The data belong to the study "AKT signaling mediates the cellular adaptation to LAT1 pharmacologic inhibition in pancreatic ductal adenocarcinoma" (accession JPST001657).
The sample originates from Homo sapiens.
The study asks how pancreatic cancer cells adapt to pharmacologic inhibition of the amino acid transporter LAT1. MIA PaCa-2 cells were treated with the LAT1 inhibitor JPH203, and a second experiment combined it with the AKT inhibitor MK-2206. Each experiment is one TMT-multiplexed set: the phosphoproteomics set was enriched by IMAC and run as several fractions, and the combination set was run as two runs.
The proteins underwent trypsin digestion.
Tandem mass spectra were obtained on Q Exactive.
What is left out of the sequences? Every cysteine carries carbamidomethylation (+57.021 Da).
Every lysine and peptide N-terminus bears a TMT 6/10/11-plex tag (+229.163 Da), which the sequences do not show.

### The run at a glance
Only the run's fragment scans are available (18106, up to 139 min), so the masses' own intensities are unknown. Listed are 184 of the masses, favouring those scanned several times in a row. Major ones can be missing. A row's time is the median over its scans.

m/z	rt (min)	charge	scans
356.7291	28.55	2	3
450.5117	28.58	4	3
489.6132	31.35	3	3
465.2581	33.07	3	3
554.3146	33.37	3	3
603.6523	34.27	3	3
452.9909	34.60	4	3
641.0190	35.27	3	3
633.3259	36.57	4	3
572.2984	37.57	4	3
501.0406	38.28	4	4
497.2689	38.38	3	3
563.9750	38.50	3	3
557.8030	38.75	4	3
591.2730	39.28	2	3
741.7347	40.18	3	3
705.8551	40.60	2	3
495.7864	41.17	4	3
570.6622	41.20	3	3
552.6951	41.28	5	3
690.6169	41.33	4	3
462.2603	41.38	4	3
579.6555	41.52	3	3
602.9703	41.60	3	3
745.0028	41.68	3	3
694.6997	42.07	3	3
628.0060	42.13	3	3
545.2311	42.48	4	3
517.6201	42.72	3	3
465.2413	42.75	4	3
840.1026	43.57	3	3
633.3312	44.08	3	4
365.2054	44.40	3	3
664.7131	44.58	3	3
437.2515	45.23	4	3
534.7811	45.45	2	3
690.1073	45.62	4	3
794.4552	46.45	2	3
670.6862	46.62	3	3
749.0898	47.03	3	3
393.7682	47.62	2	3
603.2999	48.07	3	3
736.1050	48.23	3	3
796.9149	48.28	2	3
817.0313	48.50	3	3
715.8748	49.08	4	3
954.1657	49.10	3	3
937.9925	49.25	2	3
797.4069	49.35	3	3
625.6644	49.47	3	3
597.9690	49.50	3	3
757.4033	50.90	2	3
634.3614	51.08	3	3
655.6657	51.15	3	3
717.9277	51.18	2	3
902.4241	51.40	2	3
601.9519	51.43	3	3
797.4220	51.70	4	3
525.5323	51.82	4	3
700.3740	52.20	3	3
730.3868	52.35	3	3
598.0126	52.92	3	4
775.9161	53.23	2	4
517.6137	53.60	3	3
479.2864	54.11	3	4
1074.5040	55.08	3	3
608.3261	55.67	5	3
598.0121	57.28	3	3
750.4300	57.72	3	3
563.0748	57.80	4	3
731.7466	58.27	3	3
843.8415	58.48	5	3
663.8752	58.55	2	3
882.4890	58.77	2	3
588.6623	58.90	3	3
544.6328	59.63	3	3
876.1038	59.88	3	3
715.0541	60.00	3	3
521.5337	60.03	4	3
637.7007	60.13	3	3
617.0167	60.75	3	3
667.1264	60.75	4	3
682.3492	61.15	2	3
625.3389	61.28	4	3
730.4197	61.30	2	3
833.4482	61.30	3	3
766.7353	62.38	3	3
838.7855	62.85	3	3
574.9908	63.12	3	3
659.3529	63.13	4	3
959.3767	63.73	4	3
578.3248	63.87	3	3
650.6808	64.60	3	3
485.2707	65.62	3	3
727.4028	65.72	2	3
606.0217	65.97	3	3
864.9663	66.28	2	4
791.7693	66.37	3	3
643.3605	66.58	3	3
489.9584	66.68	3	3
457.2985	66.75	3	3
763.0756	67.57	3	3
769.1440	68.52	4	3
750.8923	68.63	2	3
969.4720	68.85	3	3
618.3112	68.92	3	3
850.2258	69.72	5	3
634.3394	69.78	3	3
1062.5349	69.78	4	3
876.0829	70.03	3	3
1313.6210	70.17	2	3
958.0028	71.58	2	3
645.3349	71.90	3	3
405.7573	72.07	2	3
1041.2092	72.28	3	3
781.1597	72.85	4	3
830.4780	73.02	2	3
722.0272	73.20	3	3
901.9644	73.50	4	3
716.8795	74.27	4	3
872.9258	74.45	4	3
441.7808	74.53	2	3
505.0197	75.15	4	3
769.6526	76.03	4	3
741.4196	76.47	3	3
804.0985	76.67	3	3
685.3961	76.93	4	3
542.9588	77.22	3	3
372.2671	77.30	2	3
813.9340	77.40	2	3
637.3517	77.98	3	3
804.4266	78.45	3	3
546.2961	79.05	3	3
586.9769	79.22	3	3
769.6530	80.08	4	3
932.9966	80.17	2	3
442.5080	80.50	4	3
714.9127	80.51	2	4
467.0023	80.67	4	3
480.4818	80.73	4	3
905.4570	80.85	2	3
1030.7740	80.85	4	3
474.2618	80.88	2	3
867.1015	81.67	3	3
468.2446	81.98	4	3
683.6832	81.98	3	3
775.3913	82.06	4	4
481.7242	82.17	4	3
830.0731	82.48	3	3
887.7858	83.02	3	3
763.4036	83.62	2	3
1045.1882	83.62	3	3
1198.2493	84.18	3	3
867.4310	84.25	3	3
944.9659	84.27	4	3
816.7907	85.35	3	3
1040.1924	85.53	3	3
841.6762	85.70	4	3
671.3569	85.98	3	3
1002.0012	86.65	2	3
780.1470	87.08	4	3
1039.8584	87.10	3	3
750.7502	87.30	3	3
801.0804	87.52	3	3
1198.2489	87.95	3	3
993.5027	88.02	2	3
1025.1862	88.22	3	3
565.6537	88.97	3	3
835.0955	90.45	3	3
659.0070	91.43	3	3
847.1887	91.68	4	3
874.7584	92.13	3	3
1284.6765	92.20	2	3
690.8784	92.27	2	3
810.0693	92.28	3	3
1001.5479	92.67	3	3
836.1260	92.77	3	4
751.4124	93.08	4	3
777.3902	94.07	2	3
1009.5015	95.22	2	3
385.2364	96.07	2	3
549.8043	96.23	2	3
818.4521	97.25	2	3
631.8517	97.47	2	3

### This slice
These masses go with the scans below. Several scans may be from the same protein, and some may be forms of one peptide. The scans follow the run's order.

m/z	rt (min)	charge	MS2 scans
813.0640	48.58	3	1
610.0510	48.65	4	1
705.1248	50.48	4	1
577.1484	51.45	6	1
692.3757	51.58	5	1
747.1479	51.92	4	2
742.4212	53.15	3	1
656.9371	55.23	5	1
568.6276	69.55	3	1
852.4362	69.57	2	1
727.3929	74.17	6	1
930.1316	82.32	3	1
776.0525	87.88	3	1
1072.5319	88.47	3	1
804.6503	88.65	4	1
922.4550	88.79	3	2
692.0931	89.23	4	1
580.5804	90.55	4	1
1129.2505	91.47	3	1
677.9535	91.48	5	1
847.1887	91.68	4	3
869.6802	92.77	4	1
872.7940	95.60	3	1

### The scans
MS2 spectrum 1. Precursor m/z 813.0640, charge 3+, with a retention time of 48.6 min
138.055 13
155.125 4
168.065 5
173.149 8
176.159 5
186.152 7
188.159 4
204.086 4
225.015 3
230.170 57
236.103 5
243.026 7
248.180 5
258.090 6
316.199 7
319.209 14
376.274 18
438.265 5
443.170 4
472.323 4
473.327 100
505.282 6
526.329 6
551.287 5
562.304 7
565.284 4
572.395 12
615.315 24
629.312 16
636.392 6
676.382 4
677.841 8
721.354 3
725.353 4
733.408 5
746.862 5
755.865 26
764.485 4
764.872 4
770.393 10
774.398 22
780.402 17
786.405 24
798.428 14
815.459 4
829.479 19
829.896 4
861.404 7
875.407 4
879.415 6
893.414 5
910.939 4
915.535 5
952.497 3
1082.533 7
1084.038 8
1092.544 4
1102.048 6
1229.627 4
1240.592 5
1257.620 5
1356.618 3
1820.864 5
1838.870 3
Top hit: STSGPRPGCQPSS[+79.9663]PCVPK, probability 95%
Labelled peaks:
y1+ 376.274
y2+ 473.327
y3+ 572.395
y5+ 829.479
b3+ 505.282
b4+ 562.304
b6+ 815.459
b9++ 565.284
b10+ 1257.620
b10++ 629.312
b11++ 677.841
b12++ 721.354
b6-NH3+ 798.428
b8-NH3+ 952.497
b10-NH3+ 1240.592
b13-H3PO4++ 755.865
a10+ 1229.627
precursor-H3PO4+++ 780.402
int PC 258.090
int PGCQ 443.170
whole tag 230.170

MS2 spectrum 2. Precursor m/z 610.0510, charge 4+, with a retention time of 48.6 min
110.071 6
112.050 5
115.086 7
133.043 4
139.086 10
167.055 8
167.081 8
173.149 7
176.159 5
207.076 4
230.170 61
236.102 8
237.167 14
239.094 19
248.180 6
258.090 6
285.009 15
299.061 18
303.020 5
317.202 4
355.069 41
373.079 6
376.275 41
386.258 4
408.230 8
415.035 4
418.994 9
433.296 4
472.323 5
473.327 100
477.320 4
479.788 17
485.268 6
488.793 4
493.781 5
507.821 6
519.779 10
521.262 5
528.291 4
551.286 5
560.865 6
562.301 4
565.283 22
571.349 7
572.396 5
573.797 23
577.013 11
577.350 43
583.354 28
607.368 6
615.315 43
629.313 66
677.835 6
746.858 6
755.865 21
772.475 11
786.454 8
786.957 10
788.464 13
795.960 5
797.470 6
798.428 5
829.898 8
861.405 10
Same neutral mass as scan 1, in a different charge state and at about the same time. Recurring here: that scan's b4+, b9++, b10++, b11++, y1+, y2+ and y3+.
Top hit: STSGPRPGCQPSS[+79.9663]PCVPK, probability 80%; else STSGPRPGCQPS[+79.9663]SPCVPK, probability 20%
Positional isomers that this scan does not fully resolve.
Labelled peaks under the best match:
y1+ 376.275
y2+ 473.327
y2++ 237.167
y3+ 572.396
b1+ 317.202
b4+ 562.301
b6++ 408.230
b8++ 485.268
b9++ 565.283
b10++ 629.313
b11++ 677.835
b6-NH3+ 798.428
b13-H3PO4++ 755.865
immonium C(cam) 133.043
whole tag 230.170

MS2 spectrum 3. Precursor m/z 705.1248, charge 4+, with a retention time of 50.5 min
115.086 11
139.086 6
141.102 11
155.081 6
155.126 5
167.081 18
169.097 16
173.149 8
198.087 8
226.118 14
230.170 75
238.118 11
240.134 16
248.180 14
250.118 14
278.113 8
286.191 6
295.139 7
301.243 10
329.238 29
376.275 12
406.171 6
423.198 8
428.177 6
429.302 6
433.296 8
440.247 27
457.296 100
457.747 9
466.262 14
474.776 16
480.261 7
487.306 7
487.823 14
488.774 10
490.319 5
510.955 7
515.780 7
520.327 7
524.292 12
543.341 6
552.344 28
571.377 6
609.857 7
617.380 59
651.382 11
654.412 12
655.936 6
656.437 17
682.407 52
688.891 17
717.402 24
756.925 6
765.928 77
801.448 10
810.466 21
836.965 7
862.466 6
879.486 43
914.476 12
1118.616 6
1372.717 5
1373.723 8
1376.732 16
Top hit: VQPQQS[+79.9663]PAAAPGGTDEKPSGK, probability 99%
Labelled peaks:
y1+ 376.275
y2+ 433.296
y3+ 520.327
y4+ 617.380
y5++ 487.823
y6++ 552.344
y7++ 609.857
y9++ 688.891
y10++ 717.402
y11++ 765.928
y11+++ 510.955
y12++ 801.448
y13++ 836.965
b1+ 329.238
b2+ 457.296
b4+ 682.407
b5+ 810.466
y6-H2O++ 543.341
y11-H2O++ 756.925
b6-H3PO4+ 879.486
b9-H3PO4+ 1118.616
a1+ 301.243
a2+ 429.302
a4+ 654.412
int PA-CO 141.102
int PG 155.081
int PA 169.097
int QP 226.118
int PAA 240.134
int PGGTD 428.177
int EK 487.306
whole tag 230.170

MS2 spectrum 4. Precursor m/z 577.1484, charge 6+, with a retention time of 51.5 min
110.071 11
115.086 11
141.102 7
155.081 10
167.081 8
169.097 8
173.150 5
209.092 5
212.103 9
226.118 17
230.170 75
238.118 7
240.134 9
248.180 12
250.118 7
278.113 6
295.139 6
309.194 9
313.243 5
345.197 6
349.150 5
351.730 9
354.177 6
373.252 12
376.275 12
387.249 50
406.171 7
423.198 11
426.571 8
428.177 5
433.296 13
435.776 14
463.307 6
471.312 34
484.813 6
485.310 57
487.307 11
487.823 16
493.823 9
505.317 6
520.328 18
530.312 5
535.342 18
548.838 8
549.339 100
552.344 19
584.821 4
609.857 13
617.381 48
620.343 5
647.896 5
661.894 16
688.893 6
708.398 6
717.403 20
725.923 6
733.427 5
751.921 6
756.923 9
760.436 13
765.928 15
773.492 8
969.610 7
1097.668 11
Against scan 3, this peptide measures about 640.38 Da heavier. Recurring here: scan 3's y3+, y4+, y5++, y6++, y7++, y9++, y10++ and y11++. Moved by the same mass: scan 3's b1+ to 969.610 (b5+ here), b2+ to 1097.668 (b6+ here).
Top hit: DKAPVQPQQS[+79.9663]PAAAPGGTDEKPSGK, probability 99%
Labelled peaks:
y1+ 376.275
y2+ 433.296
y3+ 520.328
y4+ 617.381
y4++ 309.194
y5++ 487.823
y6++ 552.344
y7++ 609.857
y9++ 688.893
y10++ 717.403
y11++ 765.928
b1+ 345.197
b2++ 351.730
b3+ 773.492
b3++ 387.249
b4++ 435.776
b5+ 969.610
b5++ 485.310
b6+ 1097.668
b6++ 549.339
b8++ 661.894
b9++ 725.923
y10-H2O++ 708.398
y11-H2O++ 756.923
b10-H3PO4++ 760.436
int AP-CO 141.102
int PG 155.081
int AP 169.097
int PGG 212.103
int QP 226.118
int PAA 240.134
int QPQ 354.177
int PGGTD 428.177
int EK 487.307
whole tag 230.170

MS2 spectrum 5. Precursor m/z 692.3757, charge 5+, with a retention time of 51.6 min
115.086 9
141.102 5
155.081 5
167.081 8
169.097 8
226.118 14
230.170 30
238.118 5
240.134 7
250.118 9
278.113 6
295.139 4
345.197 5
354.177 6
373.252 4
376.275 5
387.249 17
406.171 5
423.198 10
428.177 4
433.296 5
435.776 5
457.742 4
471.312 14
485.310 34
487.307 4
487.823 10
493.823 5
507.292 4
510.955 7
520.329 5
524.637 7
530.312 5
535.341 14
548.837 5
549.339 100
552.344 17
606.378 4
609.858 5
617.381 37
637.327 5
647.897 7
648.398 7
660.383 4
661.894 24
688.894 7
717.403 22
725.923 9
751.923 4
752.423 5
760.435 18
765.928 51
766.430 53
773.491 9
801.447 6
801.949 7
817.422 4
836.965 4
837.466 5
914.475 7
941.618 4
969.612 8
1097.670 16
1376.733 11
Same neutral mass as scan 4, in a different charge state and at about the same time. The peaks in common include scan 4's y3+, y4+, y5++, y6++, y7++, y9++, y10++ and y11++.
Top hit: DKAPVQPQQS[+79.9663]PAAAPGGTDEKPSGK, probability 99%
Labelled peaks:
y1+ 376.275
y2+ 433.296
y3+ 520.329
y4+ 617.381
y5++ 487.823
y6++ 552.344
y7++ 609.858
y8++ 660.383
y9++ 688.894
y10++ 717.403
y11++ 765.928
y11+++ 510.955
y12++ 801.447
y13++ 836.965
b1+ 345.197
b3+ 773.491
b3++ 387.249
b4++ 435.776
b5+ 969.612
b5++ 485.310
b6+ 1097.670
b6++ 549.339
b8++ 661.894
b9++ 725.923
b10-H3PO4++ 760.435
a5+ 941.618
int AP-CO 141.102
int PG 155.081
int AP 169.097
int QP 226.118
int PAA 240.134
int QPQ 354.177
int PGGTD 428.177
int EK 487.307
whole tag 230.170
y11++ isotope 766.430
y12++ isotope 801.949
y13++ isotope 837.466

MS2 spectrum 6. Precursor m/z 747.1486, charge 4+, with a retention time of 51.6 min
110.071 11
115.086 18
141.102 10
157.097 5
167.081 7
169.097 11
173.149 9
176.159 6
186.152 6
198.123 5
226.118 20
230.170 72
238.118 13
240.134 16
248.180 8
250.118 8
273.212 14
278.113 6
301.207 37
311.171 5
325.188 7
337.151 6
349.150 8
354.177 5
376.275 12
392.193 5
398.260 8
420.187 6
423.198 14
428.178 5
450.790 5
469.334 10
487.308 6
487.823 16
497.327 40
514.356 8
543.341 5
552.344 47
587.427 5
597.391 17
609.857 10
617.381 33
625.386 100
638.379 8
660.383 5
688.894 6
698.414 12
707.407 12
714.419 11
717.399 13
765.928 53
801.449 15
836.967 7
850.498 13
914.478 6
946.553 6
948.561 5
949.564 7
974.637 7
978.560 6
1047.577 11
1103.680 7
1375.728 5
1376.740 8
Relative to scan 3, this peptide measures about 168.10 Da heavier. The peaks in common include scan 3's y5++, y6++, y7++, y9++, y10++, y11++, y12++ and y13++. Shifted by that mass: that scan's b1+ to 497.327 (b3+ here), b2+ to 625.386 (b4+ here), b4+ to 850.498 (b6+ here), b5+ to 978.560 (b7+ here).
Top hit: APVQPQQS[+79.9663]PAAAPGGTDEKPSGK, probability 99%
Labelled peaks:
y1+ 376.275
y4+ 617.381
y5+ 974.637
y5++ 487.823
y6+ 1103.680
y6++ 552.344
y7++ 609.857
y8++ 660.383
y9++ 688.894
y10++ 717.399
y11++ 765.928
y12++ 801.449
y13++ 836.967
b1+ 301.207
b2+ 398.260
b3+ 497.327
b4+ 625.386
b6+ 850.498
b7+ 978.560
y6-H2O++ 543.341
b8-H3PO4+ 1047.577
a1+ 273.212
a3+ 469.334
a4+ 597.391
int PA-CO 141.102
int PA 169.097
int QP-CO 198.123
int QP 226.118
int PAA 240.134
int PAAA 311.171
int PVQ 325.188
int QPQ 354.177
int PGGTD 428.178
int EK 487.308
whole tag 230.170

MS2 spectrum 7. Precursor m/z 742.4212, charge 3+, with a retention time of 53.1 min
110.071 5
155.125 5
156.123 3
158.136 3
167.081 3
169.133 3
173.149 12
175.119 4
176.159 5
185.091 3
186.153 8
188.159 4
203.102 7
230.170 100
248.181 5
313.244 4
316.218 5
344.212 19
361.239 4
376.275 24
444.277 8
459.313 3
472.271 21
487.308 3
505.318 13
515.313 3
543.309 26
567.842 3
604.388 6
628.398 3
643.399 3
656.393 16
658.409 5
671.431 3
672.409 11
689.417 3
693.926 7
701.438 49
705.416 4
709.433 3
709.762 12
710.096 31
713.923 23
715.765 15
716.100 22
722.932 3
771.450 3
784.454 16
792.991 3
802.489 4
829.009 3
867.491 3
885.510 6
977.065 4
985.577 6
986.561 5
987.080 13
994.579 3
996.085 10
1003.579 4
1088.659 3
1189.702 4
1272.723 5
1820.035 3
Top hit: NQALQTT[+79.9663]KTPVEK, probability 55%; else NQALQTTKT[+79.9663]PVEK, probability 30%; else NQALQT[+79.9663]TKTPVEK, probability 10%
Positional isomers that this scan does not fully resolve.
Labelled peaks under the best match:
y1+ 376.275
y2+ 505.318
y3+ 604.388
y4+ 701.438
y5+ 802.489
b1+ 344.212
b2+ 472.271
b3+ 543.309
b4+ 656.393
b5+ 784.454
b6+ 885.510
y2-H2O+ 487.308
y8-H3PO4++ 672.409
y10-H3PO4++ 792.991
b6-H2O+ 867.491
b9-H3PO4++ 713.923
a1+ 316.218
a2+ 444.277
a3+ 515.313
a4+ 628.398
precursor-H3PO4+++ 709.762
int KT 459.313
whole tag 230.170

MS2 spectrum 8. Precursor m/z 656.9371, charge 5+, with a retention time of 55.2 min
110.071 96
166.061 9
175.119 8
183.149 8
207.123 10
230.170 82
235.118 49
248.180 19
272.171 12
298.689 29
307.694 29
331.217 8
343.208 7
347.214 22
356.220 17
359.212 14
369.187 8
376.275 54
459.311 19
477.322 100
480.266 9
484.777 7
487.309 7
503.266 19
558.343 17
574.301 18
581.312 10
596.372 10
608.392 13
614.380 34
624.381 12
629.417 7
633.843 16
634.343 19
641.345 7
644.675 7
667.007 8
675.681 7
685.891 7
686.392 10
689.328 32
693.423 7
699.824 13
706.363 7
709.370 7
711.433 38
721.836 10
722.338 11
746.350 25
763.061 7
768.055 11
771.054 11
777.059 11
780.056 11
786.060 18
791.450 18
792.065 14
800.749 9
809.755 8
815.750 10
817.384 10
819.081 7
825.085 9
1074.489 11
Top hit: ESGADGASTS[+79.9663]PRNQNKPFSVPHTK isolated at M+1, probability 50%; else ESGADGAS[+79.9663]TSPRNQNKPFSVPHTK isolated at M+1, probability 10%; else ESGADGAST[+79.9663]SPRNQNKPFSVPHTK isolated at M+1, probability 10%; else ESGADGASTSPRNQNKPFS[+79.9663]VPHTK isolated at M+1, probability 10%
Positional isomers that this scan does not fully resolve.
Labelled peaks under the best match:
y1+ 376.275
y2+ 477.322
y3+ 614.380
y3++ 307.694
y4+ 711.433
y4++ 356.220
b1+ 359.212
b3+ 503.266
b4+ 574.301
b5+ 689.328
b6+ 746.350
b7+ 817.384
y2-H2O+ 459.311
y3-H2O+ 596.372
y3-H2O++ 298.689
y4-H2O+ 693.423
y4-H2O++ 347.214
b10-H3PO4+ 1074.489
a1+ 331.217
int PH-CO 207.123
int PH 235.118
immonium H 110.071
whole tag 230.170

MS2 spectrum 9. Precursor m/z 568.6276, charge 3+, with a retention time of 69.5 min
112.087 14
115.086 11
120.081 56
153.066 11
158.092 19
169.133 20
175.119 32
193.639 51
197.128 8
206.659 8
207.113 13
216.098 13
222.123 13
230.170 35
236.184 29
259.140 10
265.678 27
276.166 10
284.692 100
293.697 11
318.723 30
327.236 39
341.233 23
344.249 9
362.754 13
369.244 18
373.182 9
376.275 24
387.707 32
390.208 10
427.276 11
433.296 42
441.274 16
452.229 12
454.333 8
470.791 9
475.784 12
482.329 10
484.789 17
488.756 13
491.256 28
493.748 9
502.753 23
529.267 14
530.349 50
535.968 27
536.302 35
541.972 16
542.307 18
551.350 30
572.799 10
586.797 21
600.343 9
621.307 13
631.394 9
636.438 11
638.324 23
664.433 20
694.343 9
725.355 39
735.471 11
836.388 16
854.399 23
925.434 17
Top hit: RLS[+79.9663]LAESFTNTR, probability 99%
Labelled peaks:
y1+ 175.119
y2+ 276.166
y3+ 390.208
y4+ 491.256
y5+ 638.324
y6+ 725.355
y7+ 854.399
y8+ 925.434
b1++ 193.639
y1-NH3+ 158.092
y2-NH3+ 259.140
y3-NH3+ 373.182
y7-H2O+ 836.388
b2-NH3+ 482.329
b3-H3PO4++ 284.692
b4-H3PO4++ 341.233
b6-H3PO4++ 441.274
b7-H3PO4++ 484.789
precursor-H3PO4+++ 535.968
int TN 216.098
immonium R-NH3 112.087
immonium F 120.081
whole tag 230.170
precursor-H3PO4+++ isotope 536.302

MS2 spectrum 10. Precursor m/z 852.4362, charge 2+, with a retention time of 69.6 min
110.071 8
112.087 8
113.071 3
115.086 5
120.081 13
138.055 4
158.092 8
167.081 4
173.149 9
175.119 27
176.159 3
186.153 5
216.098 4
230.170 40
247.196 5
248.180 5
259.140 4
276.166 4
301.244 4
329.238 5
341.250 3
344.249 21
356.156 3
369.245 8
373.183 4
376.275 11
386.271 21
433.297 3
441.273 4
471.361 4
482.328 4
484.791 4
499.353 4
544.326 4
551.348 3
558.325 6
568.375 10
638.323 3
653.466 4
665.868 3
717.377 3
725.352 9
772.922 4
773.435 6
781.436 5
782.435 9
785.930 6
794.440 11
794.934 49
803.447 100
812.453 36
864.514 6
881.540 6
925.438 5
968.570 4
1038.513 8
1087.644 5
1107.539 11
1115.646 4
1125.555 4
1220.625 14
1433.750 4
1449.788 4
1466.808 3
Same neutral mass as scan 9, in a different charge state and at about the same time. The peaks in common include that scan's y1+, y2+, y5+, y6+ and y8+.
Top hit: RLS[+79.9663]LAESFTNTR, probability 99%
Labelled peaks:
y1+ 175.119
y2+ 276.166
y5+ 638.323
y6+ 725.352
y8+ 925.438
y9+ 1038.513
b1+ 386.271
b2+ 499.353
y1-NH3+ 158.092
y2-NH3+ 259.140
y3-NH3+ 373.183
y10-H3PO4+ 1107.539
y11-H3PO4+ 1220.625
b2-NH3+ 482.328
b3-H3PO4+ 568.375
b6-H3PO4+ 881.540
b6-H3PO4++ 441.273
b7-H3PO4+ 968.570
b7-H3PO4++ 484.791
b8-H3PO4+ 1115.646
b8-H3PO4++ 558.325
b10-H3PO4++ 665.868
a2+ 471.361
precursor-H3PO4++ 803.447
int TN 216.098
immonium R-NH3 112.087
immonium F 120.081
whole tag 230.170

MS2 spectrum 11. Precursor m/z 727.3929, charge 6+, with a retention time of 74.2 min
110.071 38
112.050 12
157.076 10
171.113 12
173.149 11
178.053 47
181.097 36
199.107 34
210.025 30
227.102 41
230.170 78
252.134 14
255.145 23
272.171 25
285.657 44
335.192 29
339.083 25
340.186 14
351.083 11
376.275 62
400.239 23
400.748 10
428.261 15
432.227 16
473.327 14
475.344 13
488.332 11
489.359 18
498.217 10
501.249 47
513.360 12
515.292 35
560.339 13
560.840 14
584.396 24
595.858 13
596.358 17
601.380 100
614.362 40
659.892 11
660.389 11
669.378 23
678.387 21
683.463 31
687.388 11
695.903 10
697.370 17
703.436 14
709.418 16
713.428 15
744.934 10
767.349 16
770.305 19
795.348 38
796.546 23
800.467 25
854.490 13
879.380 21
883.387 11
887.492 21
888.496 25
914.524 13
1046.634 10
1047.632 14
Top hit: SDS[+79.9663]PVPTAPTSGGPKPSTASAVPELATDPELEKK isolated at M+1, probability 90%
Labelled peaks:
y1+ 376.275
y4++ 488.332
y6++ 601.380
y8++ 709.418
y9++ 744.934
y12++ 914.524
b2+ 432.227
b5+ 795.348
b3-H3PO4+ 501.249
b5-H3PO4+ 697.370
a5+ 767.349
int PEL 340.186
whole tag 230.170

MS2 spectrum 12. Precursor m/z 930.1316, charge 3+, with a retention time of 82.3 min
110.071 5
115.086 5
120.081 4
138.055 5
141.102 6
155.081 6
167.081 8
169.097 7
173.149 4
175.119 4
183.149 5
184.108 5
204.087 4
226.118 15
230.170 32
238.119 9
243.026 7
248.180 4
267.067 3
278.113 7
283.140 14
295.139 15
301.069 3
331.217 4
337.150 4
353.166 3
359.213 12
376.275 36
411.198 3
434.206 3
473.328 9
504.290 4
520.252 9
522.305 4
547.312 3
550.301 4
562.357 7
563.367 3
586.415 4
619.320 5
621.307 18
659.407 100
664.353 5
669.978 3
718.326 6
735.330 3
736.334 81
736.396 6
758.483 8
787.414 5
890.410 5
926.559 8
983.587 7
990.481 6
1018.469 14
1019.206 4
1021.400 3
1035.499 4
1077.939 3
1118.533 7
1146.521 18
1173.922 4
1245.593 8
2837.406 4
Top hit: EFDDPGQQVPAS[+79.9663]PQGPAVPWK, probability 99%
Labelled peaks:
y1+ 376.275
y2+ 562.357
y3+ 659.407
y6+ 926.559
y7+ 983.587
b1+ 359.213
b3+ 621.307
b4+ 736.334
b6+ 890.410
b7+ 1018.469
b8+ 1146.521
b9+ 1245.593
b4-H2O+ 718.326
a1+ 331.217
a8+ 1118.533
int PA-CO 141.102
int PG 155.081
int PA 169.097
int PQ 226.118
int PGQ 283.140
int PGQQ 411.198
int PQGPAV 550.301
immonium F 120.081
whole tag 230.170

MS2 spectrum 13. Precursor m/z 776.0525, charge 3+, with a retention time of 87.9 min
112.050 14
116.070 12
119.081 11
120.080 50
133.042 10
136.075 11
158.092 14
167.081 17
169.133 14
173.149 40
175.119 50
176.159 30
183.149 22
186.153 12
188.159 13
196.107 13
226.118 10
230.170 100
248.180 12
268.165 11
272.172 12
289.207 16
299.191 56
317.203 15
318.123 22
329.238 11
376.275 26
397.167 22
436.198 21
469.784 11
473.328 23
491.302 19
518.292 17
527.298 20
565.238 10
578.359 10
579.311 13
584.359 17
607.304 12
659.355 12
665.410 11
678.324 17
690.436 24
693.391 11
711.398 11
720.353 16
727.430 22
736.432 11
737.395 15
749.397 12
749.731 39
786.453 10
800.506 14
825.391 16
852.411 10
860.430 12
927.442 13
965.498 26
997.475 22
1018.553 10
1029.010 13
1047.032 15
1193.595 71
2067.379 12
Top hit: S[+79.9663]PLGPTRDPVATFLETCR, probability 98%
Labelled peaks:
y1+ 175.119
y3+ 436.198
y4+ 565.238
y5+ 678.324
y6+ 825.391
y8+ 997.475
y10+ 1193.595
y15++ 860.430
y17++ 965.498
b1+ 397.167
b3+ 607.304
y1-NH3+ 158.092
y2-NH3+ 318.123
b8-H3PO4++ 518.292
a3+ 579.311
int PLG 268.165
immonium F 120.080
immonium C(cam) 133.042
whole tag 230.170

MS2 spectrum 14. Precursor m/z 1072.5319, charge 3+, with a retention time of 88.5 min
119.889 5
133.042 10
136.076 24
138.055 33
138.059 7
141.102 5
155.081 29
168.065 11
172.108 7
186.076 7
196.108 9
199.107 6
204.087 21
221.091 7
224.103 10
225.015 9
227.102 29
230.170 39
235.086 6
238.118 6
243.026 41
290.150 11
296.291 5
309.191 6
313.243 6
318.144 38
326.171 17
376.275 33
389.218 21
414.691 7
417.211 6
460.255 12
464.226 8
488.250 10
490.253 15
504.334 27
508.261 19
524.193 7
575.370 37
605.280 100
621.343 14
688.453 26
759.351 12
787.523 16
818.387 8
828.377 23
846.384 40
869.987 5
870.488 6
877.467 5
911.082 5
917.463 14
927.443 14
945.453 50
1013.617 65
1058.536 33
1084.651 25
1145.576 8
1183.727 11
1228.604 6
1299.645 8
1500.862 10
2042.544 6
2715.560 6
Top hit: MEDPGSVLSTACGT[+79.9663]PGYVAPEVLAQK, probability 65%; else MEDPGSVLST[+79.9663]ACGTPGYVAPEVLAQK, probability 25%
Positional isomers that this scan does not fully resolve.
Labelled peaks under the best match:
y1+ 376.275
y2+ 504.334
y3+ 575.370
y4+ 688.453
y5+ 787.523
y7+ 1013.617
y8+ 1084.651
y9+ 1183.727
y12+ 1500.862
b2+ 490.253
b3+ 605.280
b5+ 759.351
b6+ 846.384
b7+ 945.453
b8+ 1058.536
b9+ 1145.576
b6-H2O+ 828.377
b7-H2O+ 927.443
b10-H2O+ 1228.604
b11-H2O+ 1299.645
a6+ 818.387
a7+ 917.463
int PG 155.081
int PE-CO 199.107
int GY 221.091
int PE 227.102
int PGY 318.144
int PEV 326.171
int PGYV 417.211
int PGYVA 488.250
immonium C(cam) 133.042
immonium Y 136.076
whole tag 230.170

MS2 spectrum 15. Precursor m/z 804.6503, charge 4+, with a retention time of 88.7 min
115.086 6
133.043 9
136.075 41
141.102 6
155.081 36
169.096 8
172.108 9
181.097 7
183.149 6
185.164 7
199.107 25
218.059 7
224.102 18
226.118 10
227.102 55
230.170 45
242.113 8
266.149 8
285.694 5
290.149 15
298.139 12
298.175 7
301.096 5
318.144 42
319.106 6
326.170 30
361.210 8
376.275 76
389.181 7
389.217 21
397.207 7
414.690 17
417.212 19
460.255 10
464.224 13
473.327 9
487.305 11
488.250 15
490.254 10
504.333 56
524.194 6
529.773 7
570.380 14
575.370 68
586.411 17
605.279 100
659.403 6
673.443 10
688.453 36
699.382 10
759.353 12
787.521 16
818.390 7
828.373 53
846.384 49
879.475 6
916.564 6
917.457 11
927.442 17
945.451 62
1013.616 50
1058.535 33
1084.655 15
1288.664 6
Top hit: MEDPGSVLSTACGT[+79.9663]PGYVAPEVLAQK, probability 45%; else MEDPGSVLS[+79.9663]TACGTPGYVAPEVLAQK, probability 25%; else MEDPGSVLST[+79.9663]ACGTPGYVAPEVLAQK, probability 20%; else MEDPGSVLSTACGTPGY[+79.9663]VAPEVLAQK, probability 5%
Positional isomers that this scan does not fully resolve.
Labelled peaks under the best match:
y1+ 376.275
y2+ 504.333
y3+ 575.370
y4+ 688.453
y5+ 787.521
y6+ 916.564
y7+ 1013.616
y8+ 1084.655
b1+ 361.210
b2+ 490.254
b3+ 605.279
b5+ 759.353
b6+ 846.384
b7+ 945.451
b8+ 1058.535
y2-NH3+ 487.305
b6-H2O+ 828.373
b7-H2O+ 927.442
a6+ 818.390
a7+ 917.457
int AP-CO 141.102
int PG 155.081
int AP 169.096
int PE-CO 199.107
int CG 218.059
int PGS-H2O 224.102
int PE 227.102
int PGS 242.113
int APE 298.139
int PGY 318.144
int PEV 326.170
int VAPE 397.207
int PGYV 417.212
int PGYVA 488.250
immonium C(cam) 133.043
immonium Y 136.075
whole tag 230.170

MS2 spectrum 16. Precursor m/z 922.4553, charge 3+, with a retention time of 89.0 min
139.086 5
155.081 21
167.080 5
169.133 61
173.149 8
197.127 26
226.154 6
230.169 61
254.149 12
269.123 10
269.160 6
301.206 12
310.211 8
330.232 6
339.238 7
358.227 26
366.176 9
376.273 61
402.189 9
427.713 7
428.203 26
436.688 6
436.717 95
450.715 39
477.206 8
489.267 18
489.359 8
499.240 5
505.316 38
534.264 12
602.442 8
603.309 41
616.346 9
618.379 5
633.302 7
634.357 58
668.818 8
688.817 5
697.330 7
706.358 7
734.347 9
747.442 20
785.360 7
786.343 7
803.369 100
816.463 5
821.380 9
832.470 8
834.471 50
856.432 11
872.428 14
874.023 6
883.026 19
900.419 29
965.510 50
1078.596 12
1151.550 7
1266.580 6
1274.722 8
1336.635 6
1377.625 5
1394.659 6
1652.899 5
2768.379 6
Top hit: QMNMS[+79.9663]PPPGNAGPVIMSIEEK, probability 99%
Labelled peaks:
y1+ 376.273
y2+ 505.316
y3+ 634.357
y4+ 747.442
y5+ 834.471
y6+ 965.510
y7+ 1078.596
y9+ 1274.722
b1+ 358.227
b2+ 489.267
b3+ 603.309
b4+ 734.347
y3-H2O+ 616.346
y5-H2O+ 816.463
b5-H3PO4+ 803.369
b6-H3PO4+ 900.419
b9-H3PO4+ 1151.550
b11-H3PO4+ 1336.635
a1+ 330.232
a4+ 706.358
int PG 155.081
int PV-CO 169.133
int PV 197.127
int GPV 254.149
int PGN 269.123
int PVI 310.211
int PPGN 366.176
int PPPGNA 534.264
whole tag 230.169

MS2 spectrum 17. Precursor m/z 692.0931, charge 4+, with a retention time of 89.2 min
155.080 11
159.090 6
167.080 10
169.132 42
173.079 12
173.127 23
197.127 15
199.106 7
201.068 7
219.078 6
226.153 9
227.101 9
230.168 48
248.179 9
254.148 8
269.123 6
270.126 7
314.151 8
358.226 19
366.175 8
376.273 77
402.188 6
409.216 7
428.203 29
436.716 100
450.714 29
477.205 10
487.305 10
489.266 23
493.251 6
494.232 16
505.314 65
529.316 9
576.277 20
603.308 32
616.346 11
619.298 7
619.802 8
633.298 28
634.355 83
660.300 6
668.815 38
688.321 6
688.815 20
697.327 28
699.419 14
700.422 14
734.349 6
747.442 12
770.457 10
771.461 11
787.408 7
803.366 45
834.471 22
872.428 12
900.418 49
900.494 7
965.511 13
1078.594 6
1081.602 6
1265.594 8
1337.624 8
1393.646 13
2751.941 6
The same neutral mass as scan 16, at another charge and at about the same time. The peaks in common include that scan's b4+, y1+, y2+, y3+, y4+, y5+, y6+ and y7+.
Top hit: QMNMS[+79.9663]PPPGNAGPVIMSIEEK, probability 99%
Labelled peaks:
y1+ 376.273
y2+ 505.314
y3+ 634.355
y4+ 747.442
y5+ 834.471
y6+ 965.511
y7+ 1078.594
b1+ 358.226
b2+ 489.266
b3+ 603.308
b4+ 734.349
y2-H2O+ 487.305
y3-H2O+ 616.346
b5-H3PO4+ 803.366
b6-H3PO4+ 900.418
b10-H3PO4+ 1265.594
b12-H3PO4+ 1393.646
int PG 155.080
int PV-CO 169.132
int PV 197.127
int MS-H2O 201.068
int MS 219.078
int GPV 254.148
int PGN 269.123
int PPGN 366.175
int PPGNAG 494.232
whole tag 230.168

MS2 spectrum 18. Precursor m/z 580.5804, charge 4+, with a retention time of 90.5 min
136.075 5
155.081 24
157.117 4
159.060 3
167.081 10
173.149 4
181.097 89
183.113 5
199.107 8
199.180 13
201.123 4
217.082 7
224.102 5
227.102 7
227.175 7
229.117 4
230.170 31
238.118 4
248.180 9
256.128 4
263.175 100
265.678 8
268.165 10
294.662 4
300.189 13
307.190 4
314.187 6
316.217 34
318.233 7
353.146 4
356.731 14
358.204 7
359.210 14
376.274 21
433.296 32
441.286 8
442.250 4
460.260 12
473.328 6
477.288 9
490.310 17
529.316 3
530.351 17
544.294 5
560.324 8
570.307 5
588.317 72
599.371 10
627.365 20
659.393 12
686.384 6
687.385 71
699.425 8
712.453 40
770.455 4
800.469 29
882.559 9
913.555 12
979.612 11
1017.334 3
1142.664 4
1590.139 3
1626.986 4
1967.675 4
Top hit: ETQVILLDTPGIIS[+79.9663]PGK, probability 99%
Labelled peaks:
y1+ 376.274
y2+ 433.296
y3+ 530.351
y3++ 265.678
b1+ 359.210
b2+ 460.260
b3+ 588.317
b4+ 687.385
b5+ 800.469
b6+ 913.555
y4-H3PO4+ 599.371
y4-H3PO4++ 300.189
y5-H3PO4+ 712.453
y5-H3PO4++ 356.731
y7-H3PO4+ 882.559
y8-H3PO4+ 979.612
y8-H3PO4++ 490.310
b2-H2O+ 442.250
b3-H2O+ 570.307
a3+ 560.324
a4+ 659.393
int PG 155.081
int TP-H2O 181.097
int TP 199.107
int IL-CO 199.180
int LD-CO 201.123
int DT 217.082
int IL 227.175
int LD 229.117
int TPG-H2O 238.118
int TPG 256.128
int PGI 268.165
whole tag 230.170

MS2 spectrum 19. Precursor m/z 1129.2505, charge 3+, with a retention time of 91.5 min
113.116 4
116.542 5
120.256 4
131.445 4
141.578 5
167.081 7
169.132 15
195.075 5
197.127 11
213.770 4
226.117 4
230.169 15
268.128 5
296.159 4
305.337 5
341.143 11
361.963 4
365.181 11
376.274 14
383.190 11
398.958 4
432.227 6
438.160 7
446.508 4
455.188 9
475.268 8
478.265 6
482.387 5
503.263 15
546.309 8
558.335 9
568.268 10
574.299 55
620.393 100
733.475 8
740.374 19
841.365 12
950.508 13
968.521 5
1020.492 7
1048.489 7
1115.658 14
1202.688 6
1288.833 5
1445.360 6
Top hit: DSAAPS[+79.9663]PIPGADNLSADPVVSPPTSIPFK, probability 90%
Labelled peaks:
y1+ 376.274
y3+ 620.393
y4+ 733.475
y8+ 1115.658
y8++ 558.335
y9+ 1202.688
b2+ 432.227
b3+ 503.263
b4+ 574.299
b8+ 1048.489
b6-H3PO4+ 740.374
b8-H3PO4+ 950.508
a3+ 475.268
a4+ 546.309
a8+ 1020.492
int PV-CO 169.132
int PV 197.127
int PGA 226.117
int PPT 296.159
int PGAD 341.143
int ADPV 383.190
int PGADN 455.188
int PGADNL 568.268
whole tag 230.169

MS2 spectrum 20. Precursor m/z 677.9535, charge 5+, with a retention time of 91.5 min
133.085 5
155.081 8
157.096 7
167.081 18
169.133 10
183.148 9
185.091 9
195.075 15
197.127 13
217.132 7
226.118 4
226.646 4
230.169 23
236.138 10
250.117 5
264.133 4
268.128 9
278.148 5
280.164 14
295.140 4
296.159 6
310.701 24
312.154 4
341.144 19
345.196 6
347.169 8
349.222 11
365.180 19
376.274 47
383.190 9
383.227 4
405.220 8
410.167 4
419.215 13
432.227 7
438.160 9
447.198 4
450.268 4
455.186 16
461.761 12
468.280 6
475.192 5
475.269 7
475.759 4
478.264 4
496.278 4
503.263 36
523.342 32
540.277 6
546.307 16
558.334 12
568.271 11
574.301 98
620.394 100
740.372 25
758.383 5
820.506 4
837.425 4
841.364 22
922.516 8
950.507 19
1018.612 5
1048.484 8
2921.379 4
Same neutral mass as scan 19, at another charge and at about the same time. Shared peaks include that scan's b2+, b3+, b4+, b8+, y1+, y3+ and y8++.
Top hit: DSAAPS[+79.9663]PIPGADNLSADPVVSPPTSIPFK, probability 90%
Labelled peaks:
y1+ 376.274
y2+ 523.342
y3+ 620.394
y3++ 310.701
y5+ 820.506
y7+ 1018.612
y8++ 558.334
b1+ 345.196
b2+ 432.227
b3+ 503.263
b4+ 574.301
b8+ 1048.484
b6-H3PO4+ 740.372
b7-H3PO4+ 837.425
b8-H3PO4+ 950.507
a3+ 475.269
a4+ 546.307
int PG 155.081
int SP-CO 157.096
int SP-H2O 167.081
int PV-CO 169.133
int SP 185.091
int PV 197.127
int PGA 226.118
int PPT-H2O 278.148
int PPT 296.159
int DPV 312.154
int PGAD 341.144
int ADPV 383.190
int PVVS 383.227
int PGADN 455.186
int PS[+79.9663]PI 475.192
int PPTSI 496.278
int PGADNL 568.271
whole tag 230.169

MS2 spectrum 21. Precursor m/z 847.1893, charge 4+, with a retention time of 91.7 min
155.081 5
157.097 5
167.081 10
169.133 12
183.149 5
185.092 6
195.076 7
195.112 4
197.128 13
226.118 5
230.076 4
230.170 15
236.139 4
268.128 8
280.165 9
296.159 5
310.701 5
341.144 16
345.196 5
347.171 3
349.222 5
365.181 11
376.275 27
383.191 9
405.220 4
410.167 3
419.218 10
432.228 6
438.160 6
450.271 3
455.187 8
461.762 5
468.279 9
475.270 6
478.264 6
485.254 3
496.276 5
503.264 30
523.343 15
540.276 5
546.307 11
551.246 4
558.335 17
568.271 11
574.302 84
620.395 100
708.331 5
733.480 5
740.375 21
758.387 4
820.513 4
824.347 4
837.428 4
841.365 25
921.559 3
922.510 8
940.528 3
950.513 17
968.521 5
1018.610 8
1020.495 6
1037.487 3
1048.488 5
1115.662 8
The same neutral mass as scan 19, at another charge and at about the same time. Shared peaks include scan 19's b3+, b4+, b8+, y1+, y3+, y4+, y8+ and y8++.
Top hit: DSAAPS[+79.9663]PIPGADNLSADPVVSPPTSIPFK, probability 95%
Labelled peaks:
y1+ 376.275
y2+ 523.343
y3+ 620.395
y3++ 310.701
y4+ 733.480
y5+ 820.513
y6+ 921.559
y7+ 1018.610
y8+ 1115.662
y8++ 558.335
b1+ 345.196
b2+ 432.228
b3+ 503.264
b4+ 574.302
b8+ 1048.488
b3-H2O+ 485.254
b6-H3PO4+ 740.375
b7-H3PO4+ 837.428
b8-H3PO4+ 950.513
a3+ 475.270
a4+ 546.307
a8+ 1020.495
int PG 155.081
int SP-CO 157.097
int SP-H2O 167.081
int PV-CO 169.133
int SP 185.092
int PP 195.112
int PV 197.128
int PGA 226.118
int DN 230.076
int PPT 296.159
int PGAD 341.144
int ADPV 383.191
int PGADN 455.187
int PPTSI 496.276
int PGADNL 568.271
whole tag 230.170

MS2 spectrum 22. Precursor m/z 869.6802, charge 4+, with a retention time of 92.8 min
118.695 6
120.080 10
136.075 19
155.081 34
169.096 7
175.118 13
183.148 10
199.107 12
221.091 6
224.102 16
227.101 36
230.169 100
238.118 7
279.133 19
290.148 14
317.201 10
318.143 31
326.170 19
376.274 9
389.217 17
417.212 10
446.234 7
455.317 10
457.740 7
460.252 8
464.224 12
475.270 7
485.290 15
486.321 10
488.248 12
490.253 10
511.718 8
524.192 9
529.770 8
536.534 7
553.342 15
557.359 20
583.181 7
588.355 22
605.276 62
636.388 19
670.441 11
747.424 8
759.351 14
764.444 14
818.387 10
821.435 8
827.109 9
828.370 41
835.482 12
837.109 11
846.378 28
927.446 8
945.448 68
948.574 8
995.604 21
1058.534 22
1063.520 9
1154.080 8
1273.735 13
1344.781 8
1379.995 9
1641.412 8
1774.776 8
Top hit: MEDPGSVLSTACGT[+79.9663]PGYVAPEVLAQKPY, probability 40%; else MEDPGSVLSTACGTPGY[+79.9663]VAPEVLAQKPY, probability 20%; else MEDPGSVLS[+79.9663]TACGTPGYVAPEVLAQKPY, probability 15%; else MEDPGSVLST[+79.9663]ACGTPGYVAPEVLAQKPY, probability 15%
Positional isomers that this scan does not fully resolve.
Labelled peaks under the best match:
y2+ 279.133
y3+ 636.388
y4+ 764.444
y5+ 835.482
y6+ 948.574
y9+ 1273.735
y10+ 1344.781
b2+ 490.253
b3+ 605.276
b5+ 759.351
b6+ 846.378
b7+ 945.448
b8+ 1058.534
y4-NH3+ 747.424
b6-H2O+ 828.370
b7-H2O+ 927.446
a6+ 818.387
int PGY 318.143
int PEV 326.170
int PGYV 417.212
int PGYVA 488.248
int AQK 557.359
int LAQK 670.441
immonium Y 136.075
whole tag 230.169

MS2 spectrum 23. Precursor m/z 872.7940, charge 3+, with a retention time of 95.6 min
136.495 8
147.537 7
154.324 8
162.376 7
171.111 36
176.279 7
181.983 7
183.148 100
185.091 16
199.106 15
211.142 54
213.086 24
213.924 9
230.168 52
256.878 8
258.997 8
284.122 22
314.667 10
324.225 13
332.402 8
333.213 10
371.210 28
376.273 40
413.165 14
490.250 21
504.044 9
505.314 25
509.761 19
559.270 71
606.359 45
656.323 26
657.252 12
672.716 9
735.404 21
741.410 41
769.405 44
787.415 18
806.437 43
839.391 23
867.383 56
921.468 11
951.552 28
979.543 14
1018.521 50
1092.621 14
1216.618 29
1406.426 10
Top hit: MES[+79.9663]PIPILPLPTPDAETEK, probability 99%
Labelled peaks:
y1+ 376.273
y2+ 505.314
y3+ 606.359
y4+ 735.404
y5+ 806.437
y6+ 921.468
y7+ 1018.521
y7++ 509.761
y9+ 1216.618
b2+ 490.250
b3+ 657.252
b5+ 867.383
b3-H3PO4+ 559.270
b4-H3PO4+ 656.323
b5-H3PO4+ 769.405
b7-H3PO4+ 979.543
b8-H3PO4+ 1092.621
a1+ 333.213
a5+ 839.391
int PT-CO 171.111
int PI-CO 183.148
int PD-CO 185.091
int PT 199.106
int PI 211.142
int PD 213.086
int PDA 284.122
int IPI 324.225
int PDAE 413.165
whole tag 230.168

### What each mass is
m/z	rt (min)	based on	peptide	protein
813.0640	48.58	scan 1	STSGPRPGCQPSS[+79.9663]PCVPK	TRAFD1
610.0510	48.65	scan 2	STSGPRPGCQPSS[+79.9663]PCVPK (site uncertain)	TRAFD1
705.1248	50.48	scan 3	VQPQQS[+79.9663]PAAAPGGTDEKPSGK	PSMD2
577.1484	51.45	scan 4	DKAPVQPQQS[+79.9663]PAAAPGGTDEKPSGK	PSMD2
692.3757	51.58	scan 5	DKAPVQPQQS[+79.9663]PAAAPGGTDEKPSGK	PSMD2
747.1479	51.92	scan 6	APVQPQQS[+79.9663]PAAAPGGTDEKPSGK	PSMD2
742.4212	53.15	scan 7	NQALQTT[+79.9663]KTPVEK (site uncertain)	C2CD5
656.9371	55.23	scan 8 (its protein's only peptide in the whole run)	ESGADGASTS[+79.9663]PRNQNKPFSVPHTK isolated at M+1 (only a guess)	TADA3, if the peptide is right (rests on one peptide)
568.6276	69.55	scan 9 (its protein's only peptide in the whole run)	RLS[+79.9663]LAESFTNTR	TRAK1 (rests on one peptide)
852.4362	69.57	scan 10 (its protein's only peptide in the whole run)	RLS[+79.9663]LAESFTNTR	TRAK1 (rests on one peptide)
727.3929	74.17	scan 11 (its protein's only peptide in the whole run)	SDS[+79.9663]PVPTAPTSGGPKPSTASAVPELATDPELEKK isolated at M+1	METTL3 (rests on one peptide)
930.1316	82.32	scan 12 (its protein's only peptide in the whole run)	EFDDPGQQVPAS[+79.9663]PQGPAVPWK	ZNF397 (rests on one peptide)
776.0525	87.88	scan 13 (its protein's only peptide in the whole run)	S[+79.9663]PLGPTRDPVATFLETCR	FAAP100 (rests on one peptide)
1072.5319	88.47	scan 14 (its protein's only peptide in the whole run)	MEDPGSVLSTACGT[+79.9663]PGYVAPEVLAQK (site uncertain)	CAMK1 (rests on one peptide)
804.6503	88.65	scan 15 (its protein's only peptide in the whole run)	MEDPGSVLSTACGT[+79.9663]PGYVAPEVLAQK (site uncertain)	CAMK1 (rests on one peptide)
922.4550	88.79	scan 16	QMNMS[+79.9663]PPPGNAGPVIMSIEEK	PABPN1 (or a close relative)
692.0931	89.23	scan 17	QMNMS[+79.9663]PPPGNAGPVIMSIEEK	PABPN1 (or a close relative)
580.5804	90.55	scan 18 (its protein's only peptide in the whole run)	ETQVILLDTPGIIS[+79.9663]PGK	ERAL1 (rests on one peptide)
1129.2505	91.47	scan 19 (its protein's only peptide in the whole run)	DSAAPS[+79.9663]PIPGADNLSADPVVSPPTSIPFK	FKBP15 (rests on one peptide)
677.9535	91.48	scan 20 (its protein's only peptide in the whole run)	DSAAPS[+79.9663]PIPGADNLSADPVVSPPTSIPFK	FKBP15 (rests on one peptide)
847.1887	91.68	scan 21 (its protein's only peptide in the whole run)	DSAAPS[+79.9663]PIPGADNLSADPVVSPPTSIPFK	FKBP15 (rests on one peptide)
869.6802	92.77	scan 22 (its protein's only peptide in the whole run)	MEDPGSVLSTACGT[+79.9663]PGYVAPEVLAQKPY (site uncertain)	CAMK1 (rests on one peptide)
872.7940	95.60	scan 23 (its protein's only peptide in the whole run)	MES[+79.9663]PIPILPLPTPDAETEK	SEPTIN5 (rests on one peptide)

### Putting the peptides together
- Scans 3, 4, 5 and 6: 3 peptides of 26S proteasome non-ATPase regulatory subunit 2 (PSMD2, Q13200). These scans cover residues 7-31 of its 908 residues.
- Scans 14, 15 and 22: 2 peptides of Calcium/calmodulin-dependent protein kinase type 1 (CAMK1, Q14012). These scans cover residues 168-195 of its 370 residues.